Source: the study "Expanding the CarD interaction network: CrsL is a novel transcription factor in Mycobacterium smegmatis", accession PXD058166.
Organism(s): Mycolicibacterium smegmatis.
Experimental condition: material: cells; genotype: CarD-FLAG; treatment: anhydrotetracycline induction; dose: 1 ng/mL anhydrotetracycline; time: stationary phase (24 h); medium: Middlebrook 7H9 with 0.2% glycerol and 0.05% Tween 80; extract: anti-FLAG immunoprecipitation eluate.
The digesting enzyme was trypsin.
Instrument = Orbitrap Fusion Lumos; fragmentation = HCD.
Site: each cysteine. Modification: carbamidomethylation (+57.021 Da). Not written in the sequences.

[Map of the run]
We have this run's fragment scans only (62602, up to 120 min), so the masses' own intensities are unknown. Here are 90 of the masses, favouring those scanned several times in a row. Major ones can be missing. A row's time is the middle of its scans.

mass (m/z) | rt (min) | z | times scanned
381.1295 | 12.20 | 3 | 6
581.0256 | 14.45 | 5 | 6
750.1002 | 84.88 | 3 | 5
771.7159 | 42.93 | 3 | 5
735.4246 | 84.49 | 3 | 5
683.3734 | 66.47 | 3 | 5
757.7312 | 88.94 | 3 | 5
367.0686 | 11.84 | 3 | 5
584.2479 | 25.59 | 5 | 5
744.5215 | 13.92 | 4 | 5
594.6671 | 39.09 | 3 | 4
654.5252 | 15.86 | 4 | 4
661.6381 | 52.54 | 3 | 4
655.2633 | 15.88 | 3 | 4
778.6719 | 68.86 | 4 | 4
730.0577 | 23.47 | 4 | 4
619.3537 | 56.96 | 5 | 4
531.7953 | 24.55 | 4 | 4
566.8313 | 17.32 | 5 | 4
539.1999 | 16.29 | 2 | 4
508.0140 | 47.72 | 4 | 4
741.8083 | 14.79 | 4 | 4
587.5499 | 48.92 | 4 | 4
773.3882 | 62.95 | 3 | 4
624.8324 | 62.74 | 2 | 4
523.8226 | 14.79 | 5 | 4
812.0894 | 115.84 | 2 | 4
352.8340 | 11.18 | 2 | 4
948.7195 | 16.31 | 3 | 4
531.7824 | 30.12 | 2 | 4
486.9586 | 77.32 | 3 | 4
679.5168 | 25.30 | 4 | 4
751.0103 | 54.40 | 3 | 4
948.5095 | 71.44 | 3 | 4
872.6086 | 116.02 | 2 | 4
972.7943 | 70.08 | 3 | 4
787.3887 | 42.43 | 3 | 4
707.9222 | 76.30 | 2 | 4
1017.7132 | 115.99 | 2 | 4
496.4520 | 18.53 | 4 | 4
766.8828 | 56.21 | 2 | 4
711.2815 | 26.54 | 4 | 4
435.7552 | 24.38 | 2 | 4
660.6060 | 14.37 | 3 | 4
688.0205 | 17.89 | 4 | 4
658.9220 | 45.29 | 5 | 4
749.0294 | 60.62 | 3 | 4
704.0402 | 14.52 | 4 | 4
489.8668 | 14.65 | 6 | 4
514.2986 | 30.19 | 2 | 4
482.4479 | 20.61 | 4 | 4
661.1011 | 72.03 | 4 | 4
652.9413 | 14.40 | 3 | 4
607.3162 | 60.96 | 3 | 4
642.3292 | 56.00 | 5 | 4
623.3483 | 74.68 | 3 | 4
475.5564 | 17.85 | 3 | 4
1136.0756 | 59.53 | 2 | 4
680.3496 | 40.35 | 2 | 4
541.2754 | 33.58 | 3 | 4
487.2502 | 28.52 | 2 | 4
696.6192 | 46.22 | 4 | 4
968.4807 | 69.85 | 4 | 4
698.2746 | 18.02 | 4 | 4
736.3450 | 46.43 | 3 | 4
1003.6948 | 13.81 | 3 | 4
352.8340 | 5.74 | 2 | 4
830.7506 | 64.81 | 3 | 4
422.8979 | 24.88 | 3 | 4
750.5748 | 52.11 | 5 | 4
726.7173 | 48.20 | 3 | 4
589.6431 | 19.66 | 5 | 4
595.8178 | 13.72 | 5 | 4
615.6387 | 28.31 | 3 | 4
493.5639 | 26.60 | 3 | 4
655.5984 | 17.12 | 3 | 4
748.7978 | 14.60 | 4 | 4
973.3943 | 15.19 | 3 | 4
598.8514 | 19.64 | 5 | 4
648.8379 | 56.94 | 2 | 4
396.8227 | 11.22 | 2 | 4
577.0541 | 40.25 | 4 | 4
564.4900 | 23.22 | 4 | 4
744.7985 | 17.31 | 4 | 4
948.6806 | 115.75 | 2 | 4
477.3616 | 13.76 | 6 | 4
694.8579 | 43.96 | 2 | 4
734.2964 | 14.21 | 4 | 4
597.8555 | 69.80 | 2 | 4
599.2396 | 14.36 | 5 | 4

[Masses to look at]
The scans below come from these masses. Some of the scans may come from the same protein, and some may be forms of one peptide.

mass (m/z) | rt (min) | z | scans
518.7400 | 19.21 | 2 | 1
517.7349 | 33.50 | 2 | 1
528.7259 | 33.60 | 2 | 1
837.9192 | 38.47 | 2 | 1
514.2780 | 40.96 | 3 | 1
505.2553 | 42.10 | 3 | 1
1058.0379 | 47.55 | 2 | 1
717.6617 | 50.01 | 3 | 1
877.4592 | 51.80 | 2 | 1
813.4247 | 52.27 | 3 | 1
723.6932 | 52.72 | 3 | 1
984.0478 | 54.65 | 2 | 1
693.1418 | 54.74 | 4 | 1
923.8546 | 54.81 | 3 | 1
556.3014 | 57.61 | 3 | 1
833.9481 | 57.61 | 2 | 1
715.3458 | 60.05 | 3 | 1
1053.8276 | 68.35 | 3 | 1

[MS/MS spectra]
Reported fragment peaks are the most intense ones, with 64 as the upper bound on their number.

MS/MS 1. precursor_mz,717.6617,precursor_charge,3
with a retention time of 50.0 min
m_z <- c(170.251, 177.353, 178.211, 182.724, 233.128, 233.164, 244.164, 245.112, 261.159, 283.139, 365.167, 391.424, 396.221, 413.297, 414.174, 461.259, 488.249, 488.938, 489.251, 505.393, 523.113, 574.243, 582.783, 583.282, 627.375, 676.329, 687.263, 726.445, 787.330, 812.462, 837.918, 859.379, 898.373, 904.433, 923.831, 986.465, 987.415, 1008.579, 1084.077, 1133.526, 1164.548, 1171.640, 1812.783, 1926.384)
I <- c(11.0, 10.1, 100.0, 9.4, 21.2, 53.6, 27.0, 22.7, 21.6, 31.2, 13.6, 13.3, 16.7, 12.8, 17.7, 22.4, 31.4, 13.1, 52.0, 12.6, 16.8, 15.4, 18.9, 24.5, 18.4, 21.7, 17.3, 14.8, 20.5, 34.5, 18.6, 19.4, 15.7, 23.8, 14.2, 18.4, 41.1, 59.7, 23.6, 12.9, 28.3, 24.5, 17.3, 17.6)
Labelled peaks: 244.164 -> y2; 676.329 -> y6; 904.433 -> y8; 1164.548 -> y10; 582.783 -> y10++; 414.174 -> b3; 787.330 -> b6; 987.415 -> b8; 583.282 -> y10++ 13C
Possible sequences:
1. FHEPFEAEPYDLTAEMPK (prob. 90%)
From: Alpha/beta hydrolase fold protein (MSMEI_4872, I7GDA4)

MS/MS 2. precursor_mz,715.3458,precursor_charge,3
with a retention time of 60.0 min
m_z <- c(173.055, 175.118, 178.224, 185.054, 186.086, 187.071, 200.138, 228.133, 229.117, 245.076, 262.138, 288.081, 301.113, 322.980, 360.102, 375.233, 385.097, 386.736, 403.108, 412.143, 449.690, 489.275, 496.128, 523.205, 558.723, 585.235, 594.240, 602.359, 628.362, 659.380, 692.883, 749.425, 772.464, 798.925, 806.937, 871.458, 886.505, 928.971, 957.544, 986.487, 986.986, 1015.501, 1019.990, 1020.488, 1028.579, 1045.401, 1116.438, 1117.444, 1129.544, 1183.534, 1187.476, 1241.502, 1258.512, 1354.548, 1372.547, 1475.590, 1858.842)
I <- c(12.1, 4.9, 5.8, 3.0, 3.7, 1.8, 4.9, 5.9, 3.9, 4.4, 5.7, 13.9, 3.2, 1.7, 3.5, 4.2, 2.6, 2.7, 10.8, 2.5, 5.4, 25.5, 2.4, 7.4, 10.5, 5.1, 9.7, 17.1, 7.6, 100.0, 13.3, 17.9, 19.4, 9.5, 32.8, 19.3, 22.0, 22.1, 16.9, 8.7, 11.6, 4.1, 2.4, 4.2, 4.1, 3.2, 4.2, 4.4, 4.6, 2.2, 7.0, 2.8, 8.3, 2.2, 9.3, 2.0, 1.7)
Labelled peaks: 175.118 -> y1; 375.233 -> y3; 489.275 -> y4; 602.359 -> y5; 659.380 -> y6; 772.464 -> y7; 386.736 -> y7++; 886.505 -> y8; 957.544 -> y9; 1028.579 -> y10; 628.362 -> y12++; 692.883 -> y13++; 749.425 -> y14++; 806.937 -> y15++; 871.458 -> y16++; 928.971 -> y17++; 986.487 -> y18++; 173.055 -> b2; 288.081 -> b3; 403.108 -> b4; 1045.401 -> b9; 523.205 -> b9++; 1116.438 -> b10; 558.723 -> b10++; 1187.476 -> b11; 594.240 -> b11++; 1258.512 -> b12; 1372.547 -> b13; 385.097 -> b4-H2O; 585.235 -> b11-H2O++; 1354.548 -> b13-H2O; 186.086 -> AN internal; 200.138 -> NL-CO internal; 228.133 -> NL internal; 229.117 -> DL internal; 245.076 -> DE internal; 360.102 -> DDE internal; 986.986 -> y18++ 13C; 1117.444 -> b10 13C
Possible sequences:
1. DGDDEDLERAAANLGINLSR (prob. 99%)
From: DNA-directed RNA polymerase subunit beta (rpoB, P60281)

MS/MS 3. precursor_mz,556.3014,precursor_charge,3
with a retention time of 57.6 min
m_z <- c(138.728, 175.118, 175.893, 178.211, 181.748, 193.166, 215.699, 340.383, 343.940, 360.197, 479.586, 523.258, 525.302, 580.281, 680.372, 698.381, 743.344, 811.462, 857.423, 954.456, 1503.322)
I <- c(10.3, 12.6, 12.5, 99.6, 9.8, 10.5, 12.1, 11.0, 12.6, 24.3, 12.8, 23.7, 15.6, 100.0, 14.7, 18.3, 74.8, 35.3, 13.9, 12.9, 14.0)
Labelled peaks: 175.118 -> y1; 360.197 -> y4; 523.258 -> y5; 580.281 -> y6; 743.344 -> y7; 698.381 -> b8; 811.462 -> b9; 680.372 -> b8-H2O
Possible sequences:
1. LTGGQLAGLLYGYGGAR (prob. 90%)
From: Alpha/beta hydrolase fold protein (MSMEI_4872, I7GDA4)

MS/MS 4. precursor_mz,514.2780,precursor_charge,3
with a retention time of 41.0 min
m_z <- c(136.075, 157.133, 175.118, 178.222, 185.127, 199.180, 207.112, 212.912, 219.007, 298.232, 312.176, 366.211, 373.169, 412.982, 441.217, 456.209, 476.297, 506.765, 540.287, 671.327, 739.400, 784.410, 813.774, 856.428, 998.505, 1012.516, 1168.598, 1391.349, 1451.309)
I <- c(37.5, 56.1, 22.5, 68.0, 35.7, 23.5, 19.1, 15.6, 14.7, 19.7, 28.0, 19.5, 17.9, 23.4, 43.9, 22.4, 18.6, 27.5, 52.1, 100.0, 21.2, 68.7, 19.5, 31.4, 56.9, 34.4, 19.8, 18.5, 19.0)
Labelled peaks: 175.118 -> y1; 312.176 -> y2; 441.217 -> y3; 540.287 -> y4; 671.327 -> y5; 784.410 -> y6; 998.505 -> y8; 185.127 -> b2; 739.400 -> b8-H2O; 157.133 -> a2; 373.169 -> SGLD internal
Possible sequences:
1. LATSGLDVIMVEHR (prob. 99%)
From: Alpha/beta hydrolase fold protein (MSMEI_4872, I7GDA4)

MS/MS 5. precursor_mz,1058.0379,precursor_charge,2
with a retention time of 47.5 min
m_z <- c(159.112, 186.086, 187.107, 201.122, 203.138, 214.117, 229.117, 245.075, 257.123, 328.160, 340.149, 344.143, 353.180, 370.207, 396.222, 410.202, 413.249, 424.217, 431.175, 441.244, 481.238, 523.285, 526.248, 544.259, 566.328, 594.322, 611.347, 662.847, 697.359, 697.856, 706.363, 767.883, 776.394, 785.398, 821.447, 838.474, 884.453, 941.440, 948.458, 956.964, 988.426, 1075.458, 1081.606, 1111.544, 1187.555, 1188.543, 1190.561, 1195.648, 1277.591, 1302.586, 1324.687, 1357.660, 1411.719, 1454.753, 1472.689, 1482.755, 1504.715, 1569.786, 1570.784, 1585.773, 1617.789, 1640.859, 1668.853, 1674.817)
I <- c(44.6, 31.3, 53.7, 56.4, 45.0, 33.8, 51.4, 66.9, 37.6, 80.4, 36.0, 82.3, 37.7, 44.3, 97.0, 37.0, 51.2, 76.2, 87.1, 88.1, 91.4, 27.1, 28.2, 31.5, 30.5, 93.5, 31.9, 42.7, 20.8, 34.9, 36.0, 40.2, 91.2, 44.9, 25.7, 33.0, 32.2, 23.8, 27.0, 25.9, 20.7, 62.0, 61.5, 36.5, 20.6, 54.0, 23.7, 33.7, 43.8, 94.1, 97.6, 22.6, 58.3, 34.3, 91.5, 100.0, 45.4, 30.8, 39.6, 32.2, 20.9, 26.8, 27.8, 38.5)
Labelled peaks: 203.138 -> y2; 1190.561 -> y11; 1277.591 -> y12; 1504.715 -> y14; 1617.789 -> y15; 1674.817 -> y16; 214.117 -> b3; 328.160 -> b4; 441.244 -> b5; 611.347 -> b7; 838.474 -> b9; 1081.606 -> b11; 1195.648 -> b12; 1324.687 -> b13; 662.847 -> b13++; 1411.719 -> b14; 706.363 -> b14++; 1482.755 -> b15; 1569.786 -> b16; 785.398 -> b16++; 1668.853 -> b17; 956.964 -> b19++; 424.217 -> b5-NH3; 481.238 -> b6-NH3; 594.322 -> b7-NH3; 821.447 -> b9-NH3; 697.359 -> b14-H2O++; 697.856 -> b14-NH3++; 776.394 -> b16-H2O++; 948.458 -> b19-NH3++; 413.249 -> a5; 1454.753 -> a15; 1640.859 -> a17; 159.112 -> SV-CO internal; 186.086 -> AN internal; 187.107 -> SV internal; 201.122 -> LS internal; 229.117 -> VE internal; 245.075 -> ED internal; 257.123 -> AAN internal; 344.143 -> VED internal; 370.207 -> AANL internal; 431.175 -> SVED internal; 1570.784 -> b16 13C
Possible sequences:
1. AAANLGINLSRNESASVEDLA (prob. 99%)
From: DNA-directed RNA polymerase subunit beta (rpoB, P60281)

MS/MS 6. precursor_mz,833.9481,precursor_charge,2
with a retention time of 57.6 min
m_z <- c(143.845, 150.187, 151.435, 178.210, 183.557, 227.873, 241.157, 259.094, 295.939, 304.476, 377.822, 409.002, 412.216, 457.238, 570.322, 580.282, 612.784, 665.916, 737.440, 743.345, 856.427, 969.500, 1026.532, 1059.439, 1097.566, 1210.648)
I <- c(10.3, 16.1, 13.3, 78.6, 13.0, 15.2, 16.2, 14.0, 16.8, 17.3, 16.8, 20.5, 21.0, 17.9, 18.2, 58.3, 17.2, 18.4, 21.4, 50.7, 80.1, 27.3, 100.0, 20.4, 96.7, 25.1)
Labelled peaks: 580.282 -> y6; 743.345 -> y7; 856.427 -> y8; 1026.532 -> y10; 1097.566 -> y11; 1210.648 -> y12; 457.238 -> b5; 570.322 -> b6
Possible sequences:
1. LTGGQLAGLLYGYGGAR (prob. 90%)
From: Alpha/beta hydrolase fold protein (MSMEI_4872, I7GDA4)

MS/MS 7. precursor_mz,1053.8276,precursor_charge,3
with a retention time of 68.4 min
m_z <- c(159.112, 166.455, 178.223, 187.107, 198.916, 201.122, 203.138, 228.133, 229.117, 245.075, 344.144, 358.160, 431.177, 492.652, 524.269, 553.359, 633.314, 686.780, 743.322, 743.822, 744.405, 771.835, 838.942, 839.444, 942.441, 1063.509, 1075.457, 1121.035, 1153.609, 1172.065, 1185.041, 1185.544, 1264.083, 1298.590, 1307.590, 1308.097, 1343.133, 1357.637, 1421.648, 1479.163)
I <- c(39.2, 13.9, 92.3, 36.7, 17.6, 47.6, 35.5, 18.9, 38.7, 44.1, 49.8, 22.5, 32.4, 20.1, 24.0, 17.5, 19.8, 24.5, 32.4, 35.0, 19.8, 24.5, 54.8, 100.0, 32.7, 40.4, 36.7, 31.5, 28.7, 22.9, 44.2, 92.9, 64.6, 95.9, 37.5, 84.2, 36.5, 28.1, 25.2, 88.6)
Relative to scan 5, the neutral mass is about 1044.40 Da heavier. Recurring here: scan 5's y2. Shifted by that mass, divided by the ion's charge: that scan's b13++ to 1185.041 (b22++ here), b16++ to 1307.590 (b25++ here), b19++ to 1479.163 (b28++ here).
Labelled peaks: 203.138 -> y2; 633.314 -> y6; 686.780 -> b13++; 743.322 -> b14++; 771.835 -> b15++; 1063.509 -> b20++; 1185.041 -> b22++; 1264.083 -> b24++; 1307.590 -> b25++; 1421.648 -> b27++; 1479.163 -> b28++; 1298.590 -> b25-H2O++; 344.144 -> VED internal; 358.160 -> EDL internal; 431.177 -> SVED internal; 743.822 -> b14++ 13C; 1185.544 -> b22++ 13C; 1308.097 -> b25++ 13C
Possible sequences:
1. DGDDEDLERAAANLGINLSRNESASVEDLA (prob. 90%)
From: DNA-directed RNA polymerase subunit beta (rpoB, P60281)

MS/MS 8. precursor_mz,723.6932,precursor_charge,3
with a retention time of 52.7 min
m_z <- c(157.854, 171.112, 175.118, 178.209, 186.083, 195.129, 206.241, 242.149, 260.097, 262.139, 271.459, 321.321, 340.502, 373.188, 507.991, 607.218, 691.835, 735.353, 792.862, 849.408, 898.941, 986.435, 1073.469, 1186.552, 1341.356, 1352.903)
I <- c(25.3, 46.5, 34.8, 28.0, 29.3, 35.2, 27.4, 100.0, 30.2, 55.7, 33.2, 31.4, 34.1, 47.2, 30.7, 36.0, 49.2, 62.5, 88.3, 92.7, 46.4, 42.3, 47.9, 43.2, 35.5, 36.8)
Labelled peaks: 175.118 -> y1; 986.435 -> y8; 1073.469 -> y9; 1186.552 -> y10; 691.835 -> y12++; 735.353 -> y13++; 792.862 -> y14++; 849.408 -> y15++; 898.941 -> y16++; 171.112 -> b2; 242.149 -> b3; 373.188 -> b4
Possible sequences:
1. VAAMVLDSPVLSAHDLDEMR (prob. 99%)
From: Alpha/beta hydrolase fold protein (MSMEI_4872, I7GDA4)

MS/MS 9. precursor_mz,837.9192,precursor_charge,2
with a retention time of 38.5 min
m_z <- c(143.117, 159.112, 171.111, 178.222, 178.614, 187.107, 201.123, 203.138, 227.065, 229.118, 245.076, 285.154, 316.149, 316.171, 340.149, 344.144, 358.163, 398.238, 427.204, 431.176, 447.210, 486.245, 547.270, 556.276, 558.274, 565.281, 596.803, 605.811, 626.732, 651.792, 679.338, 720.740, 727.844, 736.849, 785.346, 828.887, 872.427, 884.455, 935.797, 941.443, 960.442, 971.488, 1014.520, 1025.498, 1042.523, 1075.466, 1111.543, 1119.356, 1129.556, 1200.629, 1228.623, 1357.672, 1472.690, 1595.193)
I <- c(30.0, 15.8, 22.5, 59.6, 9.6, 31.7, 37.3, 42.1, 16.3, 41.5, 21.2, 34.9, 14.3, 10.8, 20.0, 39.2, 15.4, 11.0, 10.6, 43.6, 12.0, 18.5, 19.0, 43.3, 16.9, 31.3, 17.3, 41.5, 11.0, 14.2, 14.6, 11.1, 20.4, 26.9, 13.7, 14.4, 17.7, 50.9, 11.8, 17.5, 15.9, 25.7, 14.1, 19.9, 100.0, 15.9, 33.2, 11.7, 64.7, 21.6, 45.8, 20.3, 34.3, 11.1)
Against scan 5, this peptide measures about 440.24 Da lighter. Shared peaks include that scan's y2. Shifted by that mass, divided by the ion's charge: scan 5's b7 to 171.111 (b2 here), b9 to 398.238 (b4 here), b13 to 884.455 (b8 here), b14 to 971.488 (b9 here), b14++ to 486.245 (b9++ here).
Labelled peaks: 203.138 -> y2; 447.210 -> y4; 171.111 -> b2; 285.154 -> b3; 398.238 -> b4; 884.455 -> b8; 971.488 -> b9; 486.245 -> b9++; 1042.523 -> b10; 1129.556 -> b11; 565.281 -> b11++; 1228.623 -> b12; 1357.672 -> b13; 679.338 -> b13++; 1472.690 -> b14; 736.849 -> b14++; 1025.498 -> b10-NH3; 1111.543 -> b11-H2O; 556.276 -> b11-H2O++; 605.811 -> b12-H2O++; 727.844 -> b14-H2O++; 143.117 -> a2; 1200.629 -> a12; 159.112 -> SV-CO internal; 187.107 -> SV internal; 201.123 -> LS internal; 227.065 -> ED-H2O internal; 229.118 -> VE internal; 245.076 -> ED internal; 316.149 -> SVE internal; 344.144 -> VED internal; 431.176 -> SVED internal
Possible sequences:
1. GINLSRNESASVEDLA (prob. 99%)
From: DNA-directed RNA polymerase subunit beta (rpoB, P60281)

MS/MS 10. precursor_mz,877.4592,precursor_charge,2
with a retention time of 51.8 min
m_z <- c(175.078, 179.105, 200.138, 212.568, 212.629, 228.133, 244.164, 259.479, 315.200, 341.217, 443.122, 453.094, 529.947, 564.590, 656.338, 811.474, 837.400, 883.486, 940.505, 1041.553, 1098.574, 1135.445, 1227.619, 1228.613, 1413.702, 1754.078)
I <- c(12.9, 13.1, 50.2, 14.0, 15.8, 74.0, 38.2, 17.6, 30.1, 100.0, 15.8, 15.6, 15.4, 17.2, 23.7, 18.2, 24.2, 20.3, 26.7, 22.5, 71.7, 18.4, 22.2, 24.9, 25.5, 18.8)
Labelled peaks: 244.164 -> y2; 315.200 -> y3; 883.486 -> y9; 940.505 -> y10; 1041.553 -> y11; 1098.574 -> y12; 1227.619 -> y13; 1413.702 -> y14; 228.133 -> b2; 341.217 -> b3; 656.338 -> b5; 200.138 -> a2; 1228.613 -> y13 13C
Possible sequences:
1. NLLWEGTGPDTAALAPK (prob. 99%)
From: Alpha/beta hydrolase fold protein (MSMEI_4872, I7GDA4)

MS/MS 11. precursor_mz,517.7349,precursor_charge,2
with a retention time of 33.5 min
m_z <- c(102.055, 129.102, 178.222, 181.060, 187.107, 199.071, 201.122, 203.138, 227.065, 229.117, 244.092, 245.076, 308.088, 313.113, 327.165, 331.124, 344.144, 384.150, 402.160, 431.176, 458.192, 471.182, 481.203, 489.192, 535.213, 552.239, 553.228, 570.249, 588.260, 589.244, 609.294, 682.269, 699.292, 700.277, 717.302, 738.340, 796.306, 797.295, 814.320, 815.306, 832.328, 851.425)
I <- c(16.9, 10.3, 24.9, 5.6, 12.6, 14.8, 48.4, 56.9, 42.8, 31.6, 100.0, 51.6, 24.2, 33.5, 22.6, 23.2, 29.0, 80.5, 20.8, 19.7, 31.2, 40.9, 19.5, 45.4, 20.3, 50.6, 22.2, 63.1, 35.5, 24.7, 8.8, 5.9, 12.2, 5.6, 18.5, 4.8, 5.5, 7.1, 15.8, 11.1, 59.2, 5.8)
Against scan 9, this peptide measures about 640.37 Da lighter. Recurring here: that scan's y2. Moved by the same mass: that scan's b8 to 244.092 (b2 here), b9 to 331.124 (b3 here), b10 to 402.160 (b4 here), b11 to 489.192 (b5 here), b12 to 588.260 (b6 here).
Labelled peaks: 203.138 -> y2; 244.092 -> b2; 331.124 -> b3; 402.160 -> b4; 489.192 -> b5; 588.260 -> b6; 717.302 -> b7; 832.328 -> b8; 227.065 -> b2-NH3; 313.113 -> b3-H2O; 384.150 -> b4-H2O; 471.182 -> b5-H2O; 570.249 -> b6-H2O; 699.292 -> b7-H2O; 700.277 -> b7-NH3; 814.320 -> b8-H2O; 815.306 -> b8-NH3; 187.107 -> SV internal; 201.122 -> VE-CO internal; 229.117 -> VE internal; 245.076 -> ED internal; 344.144 -> VED internal; 431.176 -> SVED internal; 102.055 -> Imm-E
Possible sequences:
1. NESASVEDLA (prob. 99%)
From: DNA-directed RNA polymerase subunit beta (rpoB, P60281)

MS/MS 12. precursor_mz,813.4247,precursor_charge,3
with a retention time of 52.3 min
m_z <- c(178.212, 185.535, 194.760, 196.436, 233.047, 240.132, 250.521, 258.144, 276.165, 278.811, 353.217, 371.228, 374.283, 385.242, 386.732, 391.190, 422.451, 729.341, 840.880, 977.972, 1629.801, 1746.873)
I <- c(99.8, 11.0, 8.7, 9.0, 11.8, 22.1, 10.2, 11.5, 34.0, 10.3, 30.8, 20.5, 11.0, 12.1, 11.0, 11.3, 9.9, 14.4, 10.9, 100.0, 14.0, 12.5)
Labelled peaks: 276.165 -> y2; 391.190 -> y3; 977.972 -> y19++; 258.144 -> b3; 371.228 -> b4; 240.132 -> b3-H2O; 353.217 -> b4-H2O; 385.242 -> ASLI internal
Possible sequences:
1. VASLIPGATPVCMATAAHSIVDTR (prob. 60%)
2. anything else (prob. 40%)
From: Alpha/beta hydrolase fold protein (MSMEI_4872, I7GDA4), if the peptide is right

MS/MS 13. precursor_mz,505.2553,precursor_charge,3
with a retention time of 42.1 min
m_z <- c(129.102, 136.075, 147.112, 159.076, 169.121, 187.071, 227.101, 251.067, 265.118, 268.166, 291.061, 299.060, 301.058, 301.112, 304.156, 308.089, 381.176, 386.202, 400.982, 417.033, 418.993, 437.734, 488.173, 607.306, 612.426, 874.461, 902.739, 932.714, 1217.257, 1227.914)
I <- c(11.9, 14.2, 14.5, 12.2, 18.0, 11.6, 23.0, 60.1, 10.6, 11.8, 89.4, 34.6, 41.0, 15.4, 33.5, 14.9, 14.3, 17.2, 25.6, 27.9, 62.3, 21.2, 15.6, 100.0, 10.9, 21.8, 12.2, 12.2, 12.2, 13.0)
Labelled peaks: 147.112 -> y1; 607.306 -> y5; 304.156 -> y5++; 874.461 -> y8; 437.734 -> y8++; 187.071 -> b2; 301.112 -> b3; 129.102 -> y1-H2O; 159.076 -> a2; 268.166 -> PGI internal; 381.176 -> PEPG internal
Possible sequences:
1. GENIPEPGIPESFK (prob. 90%)
From: DNA-directed RNA polymerase subunit beta (rpoB, P60281)

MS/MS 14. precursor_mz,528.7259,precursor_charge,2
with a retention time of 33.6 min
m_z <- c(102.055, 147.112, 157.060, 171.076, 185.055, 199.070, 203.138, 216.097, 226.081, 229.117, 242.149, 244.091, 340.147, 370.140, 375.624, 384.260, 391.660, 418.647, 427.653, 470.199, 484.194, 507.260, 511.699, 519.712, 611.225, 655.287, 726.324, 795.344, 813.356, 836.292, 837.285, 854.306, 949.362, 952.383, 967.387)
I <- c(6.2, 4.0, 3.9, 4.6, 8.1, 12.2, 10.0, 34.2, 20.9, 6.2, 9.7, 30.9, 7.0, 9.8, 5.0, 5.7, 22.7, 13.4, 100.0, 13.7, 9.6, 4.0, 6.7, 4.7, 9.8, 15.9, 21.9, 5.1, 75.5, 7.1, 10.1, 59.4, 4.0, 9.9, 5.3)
Relative to scan 11, this peptide measures about 21.98 Da heavier. Shared peaks include scan 11's b2 and y2. Shifted by that mass: that scan's b8 to 854.306.
Labelled peaks: 203.138 -> y2; 340.147 -> y3; 655.287 -> y6; 726.324 -> y7; 813.356 -> y8; 244.091 -> b2; 854.306 -> b8; 967.387 -> b9; 795.344 -> y8-H2O; 226.081 -> b2-H2O; 836.292 -> b8-H2O; 837.285 -> b8-NH3; 216.097 -> a2; 229.117 -> VE internal; 102.055 -> Imm-E
Possible sequences:
1. NESASVEDLA + a sodium ion in place of a proton (+21.982 Da) (site open) (prob. 90%)
From: DNA-directed RNA polymerase subunit beta (rpoB, P60281)

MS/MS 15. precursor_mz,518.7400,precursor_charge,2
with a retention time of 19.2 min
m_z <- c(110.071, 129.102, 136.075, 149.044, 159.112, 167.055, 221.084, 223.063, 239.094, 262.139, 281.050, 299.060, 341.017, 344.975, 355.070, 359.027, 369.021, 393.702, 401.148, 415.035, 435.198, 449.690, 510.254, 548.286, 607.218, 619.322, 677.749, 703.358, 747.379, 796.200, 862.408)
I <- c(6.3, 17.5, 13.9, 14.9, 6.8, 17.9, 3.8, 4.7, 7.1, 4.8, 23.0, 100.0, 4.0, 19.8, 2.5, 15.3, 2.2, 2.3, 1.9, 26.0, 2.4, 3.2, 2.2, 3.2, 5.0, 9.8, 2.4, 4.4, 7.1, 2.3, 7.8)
Labelled peaks: 435.198 -> y3; 548.286 -> y4; 619.322 -> y5; 747.379 -> y7; 862.408 -> y8
Possible sequences:
1. SSDGAAIEMR (prob. 90%)
From: DNA-directed RNA polymerase subunit beta (rpoB, P60281)

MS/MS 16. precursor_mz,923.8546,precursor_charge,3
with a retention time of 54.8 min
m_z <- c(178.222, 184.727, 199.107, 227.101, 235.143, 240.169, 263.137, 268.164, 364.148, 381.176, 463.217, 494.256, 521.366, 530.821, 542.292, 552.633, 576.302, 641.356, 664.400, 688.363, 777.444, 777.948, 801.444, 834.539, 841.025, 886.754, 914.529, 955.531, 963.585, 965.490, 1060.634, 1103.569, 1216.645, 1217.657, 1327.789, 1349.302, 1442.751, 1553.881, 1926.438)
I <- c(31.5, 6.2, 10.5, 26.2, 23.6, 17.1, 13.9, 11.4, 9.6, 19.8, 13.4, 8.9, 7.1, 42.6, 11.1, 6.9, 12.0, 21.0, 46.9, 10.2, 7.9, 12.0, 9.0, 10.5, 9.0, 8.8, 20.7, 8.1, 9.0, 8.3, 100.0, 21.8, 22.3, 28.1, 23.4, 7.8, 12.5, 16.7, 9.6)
Labelled peaks: 834.539 -> y7; 963.585 -> y8; 1060.634 -> y9; 530.821 -> y9++; 1327.789 -> y12; 664.400 -> y12++; 1553.881 -> y14; 777.444 -> y14++; 955.531 -> y17++; 263.137 -> b2; 463.217 -> b4; 576.302 -> b5; 1103.569 -> b10; 1216.645 -> b11; 1442.751 -> b13; 235.143 -> a2; 199.107 -> PE-CO internal; 227.101 -> PE internal; 268.164 -> PGI internal; 364.148 -> YEA internal; 381.176 -> PEPG internal; 494.256 -> PEPGI internal; 688.363 -> PESFKV internal; 777.948 -> y14++ 13C; 1217.657 -> b11 13C
Possible sequences:
1. VYEAIVKGENIPEPGIPESFKVLLK (prob. 90%)
From: DNA-directed RNA polymerase subunit beta (rpoB, P60281)

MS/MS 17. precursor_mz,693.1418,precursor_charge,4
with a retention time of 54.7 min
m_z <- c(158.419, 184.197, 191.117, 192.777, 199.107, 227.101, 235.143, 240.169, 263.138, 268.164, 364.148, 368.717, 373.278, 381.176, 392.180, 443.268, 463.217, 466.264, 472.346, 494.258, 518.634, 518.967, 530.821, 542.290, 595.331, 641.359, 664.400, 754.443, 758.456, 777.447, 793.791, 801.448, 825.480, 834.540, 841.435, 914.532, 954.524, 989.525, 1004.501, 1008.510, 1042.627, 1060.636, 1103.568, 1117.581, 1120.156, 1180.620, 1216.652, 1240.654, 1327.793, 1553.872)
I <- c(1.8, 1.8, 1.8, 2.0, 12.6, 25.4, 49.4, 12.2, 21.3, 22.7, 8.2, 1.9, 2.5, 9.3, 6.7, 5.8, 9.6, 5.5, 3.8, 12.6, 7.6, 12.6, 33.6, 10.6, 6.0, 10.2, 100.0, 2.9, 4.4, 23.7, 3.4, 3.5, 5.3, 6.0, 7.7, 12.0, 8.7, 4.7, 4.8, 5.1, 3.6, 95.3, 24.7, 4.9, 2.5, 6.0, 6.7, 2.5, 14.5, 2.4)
The same neutral mass as scan 16, in a different charge state and at about the same time. The peaks in common include that scan's b10, b11, y7, y9, y9++, y12, y12++ and y14++.
Labelled peaks: 373.278 -> y3; 472.346 -> y4; 834.540 -> y7; 1060.636 -> y9; 530.821 -> y9++; 1327.793 -> y12; 664.400 -> y12++; 443.268 -> y12+++; 777.447 -> y14++; 518.634 -> y14+++; 263.138 -> b2; 392.180 -> b3; 463.217 -> b4; 989.525 -> b9; 1103.568 -> b10; 1216.652 -> b11; 1042.627 -> y9-H2O; 825.480 -> y15-NH3++; 235.143 -> a2; 199.107 -> PE-CO internal; 227.101 -> PE internal; 268.164 -> PGI internal; 364.148 -> YEA internal; 381.176 -> PEPG internal; 494.258 -> PEPGI internal; 518.967 -> y14+++ 13C
Possible sequences:
1. VYEAIVKGENIPEPGIPESFKVLLK (prob. 90%)
From: DNA-directed RNA polymerase subunit beta (rpoB, P60281)

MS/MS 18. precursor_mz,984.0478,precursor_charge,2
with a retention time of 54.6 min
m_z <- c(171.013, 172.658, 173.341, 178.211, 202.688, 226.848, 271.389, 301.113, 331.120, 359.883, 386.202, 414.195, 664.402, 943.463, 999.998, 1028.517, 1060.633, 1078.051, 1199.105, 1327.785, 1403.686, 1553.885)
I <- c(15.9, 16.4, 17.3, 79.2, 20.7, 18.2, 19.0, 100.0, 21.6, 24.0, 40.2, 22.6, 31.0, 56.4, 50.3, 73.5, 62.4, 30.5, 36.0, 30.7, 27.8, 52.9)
Relative to scan 13, this peptide measures about 453.34 Da heavier. The peaks in common include scan 13's b3. Moved by the same mass, divided by the ion's charge: that scan's y5 to 1060.633 (y9 here), y8 to 1327.785 (y12 here), y8++ to 664.402 (y12++ here).
Labelled peaks: 1060.633 -> y9; 1327.785 -> y12; 664.402 -> y12++; 1553.885 -> y14; 301.113 -> b3; 414.195 -> b4; 386.202 -> a4
Possible sequences:
1. GENIPEPGIPESFKVLLK (prob. 60%)
2. anything else (prob. 40%)
From: DNA-directed RNA polymerase subunit beta (rpoB, P60281), if the peptide is right

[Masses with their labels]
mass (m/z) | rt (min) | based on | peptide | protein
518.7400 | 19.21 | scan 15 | SSDGAAIEMR | rpoB
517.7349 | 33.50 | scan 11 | NESASVEDLA | rpoB
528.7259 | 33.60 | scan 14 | NESASVEDLA with a sodium ion in place of a proton (+21.982 Da); the site is not settled | rpoB
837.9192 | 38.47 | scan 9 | GINLSRNESASVEDLA | rpoB
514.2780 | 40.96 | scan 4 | LATSGLDVIMVEHR | Alpha/beta hydrolase fold protein (I7GDA4)
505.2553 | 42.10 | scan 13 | GENIPEPGIPESFK | rpoB
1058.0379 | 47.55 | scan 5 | AAANLGINLSRNESASVEDLA | rpoB
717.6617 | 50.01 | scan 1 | FHEPFEAEPYDLTAEMPK | Alpha/beta hydrolase fold protein (I7GDA4)
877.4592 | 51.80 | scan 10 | NLLWEGTGPDTAALAPK | Alpha/beta hydrolase fold protein (I7GDA4)
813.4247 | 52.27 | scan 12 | VASLIPGATPVCMATAAHSIVDTR (uncertain) | Alpha/beta hydrolase fold protein (I7GDA4), if the peptide is right
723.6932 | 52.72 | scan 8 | VAAMVLDSPVLSAHDLDEMR | Alpha/beta hydrolase fold protein (I7GDA4)
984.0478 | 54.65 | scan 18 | GENIPEPGIPESFKVLLK (uncertain) | rpoB, if the peptide is right
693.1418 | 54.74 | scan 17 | VYEAIVKGENIPEPGIPESFKVLLK | rpoB
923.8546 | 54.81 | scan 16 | VYEAIVKGENIPEPGIPESFKVLLK | rpoB
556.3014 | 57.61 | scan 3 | LTGGQLAGLLYGYGGAR | Alpha/beta hydrolase fold protein (I7GDA4)
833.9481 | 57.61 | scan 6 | LTGGQLAGLLYGYGGAR | Alpha/beta hydrolase fold protein (I7GDA4)
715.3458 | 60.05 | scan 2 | DGDDEDLERAAANLGINLSR | rpoB
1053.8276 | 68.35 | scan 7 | DGDDEDLERAAANLGINLSRNESASVEDLA | rpoB

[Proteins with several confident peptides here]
- Scans 1, 3, 4, 6, 8 and 10: 5 peptides of Alpha/beta hydrolase fold protein (MSMEI_4872, I7GDA4). These scans cover residues 106-119, 182-201, 206-222, 232-248 and 322-339 of its 446 residues. Scan 12 may belong here too.
- Scans 2, 5, 7, 9, 11, 13, 14, 15, 16 and 17: 8 peptides of DNA-directed RNA polymerase subunit beta (rpoB, P60281). These scans cover residues 1093-1117 and 1130-1169 of its 1169 residues. Scan 18 may belong here too.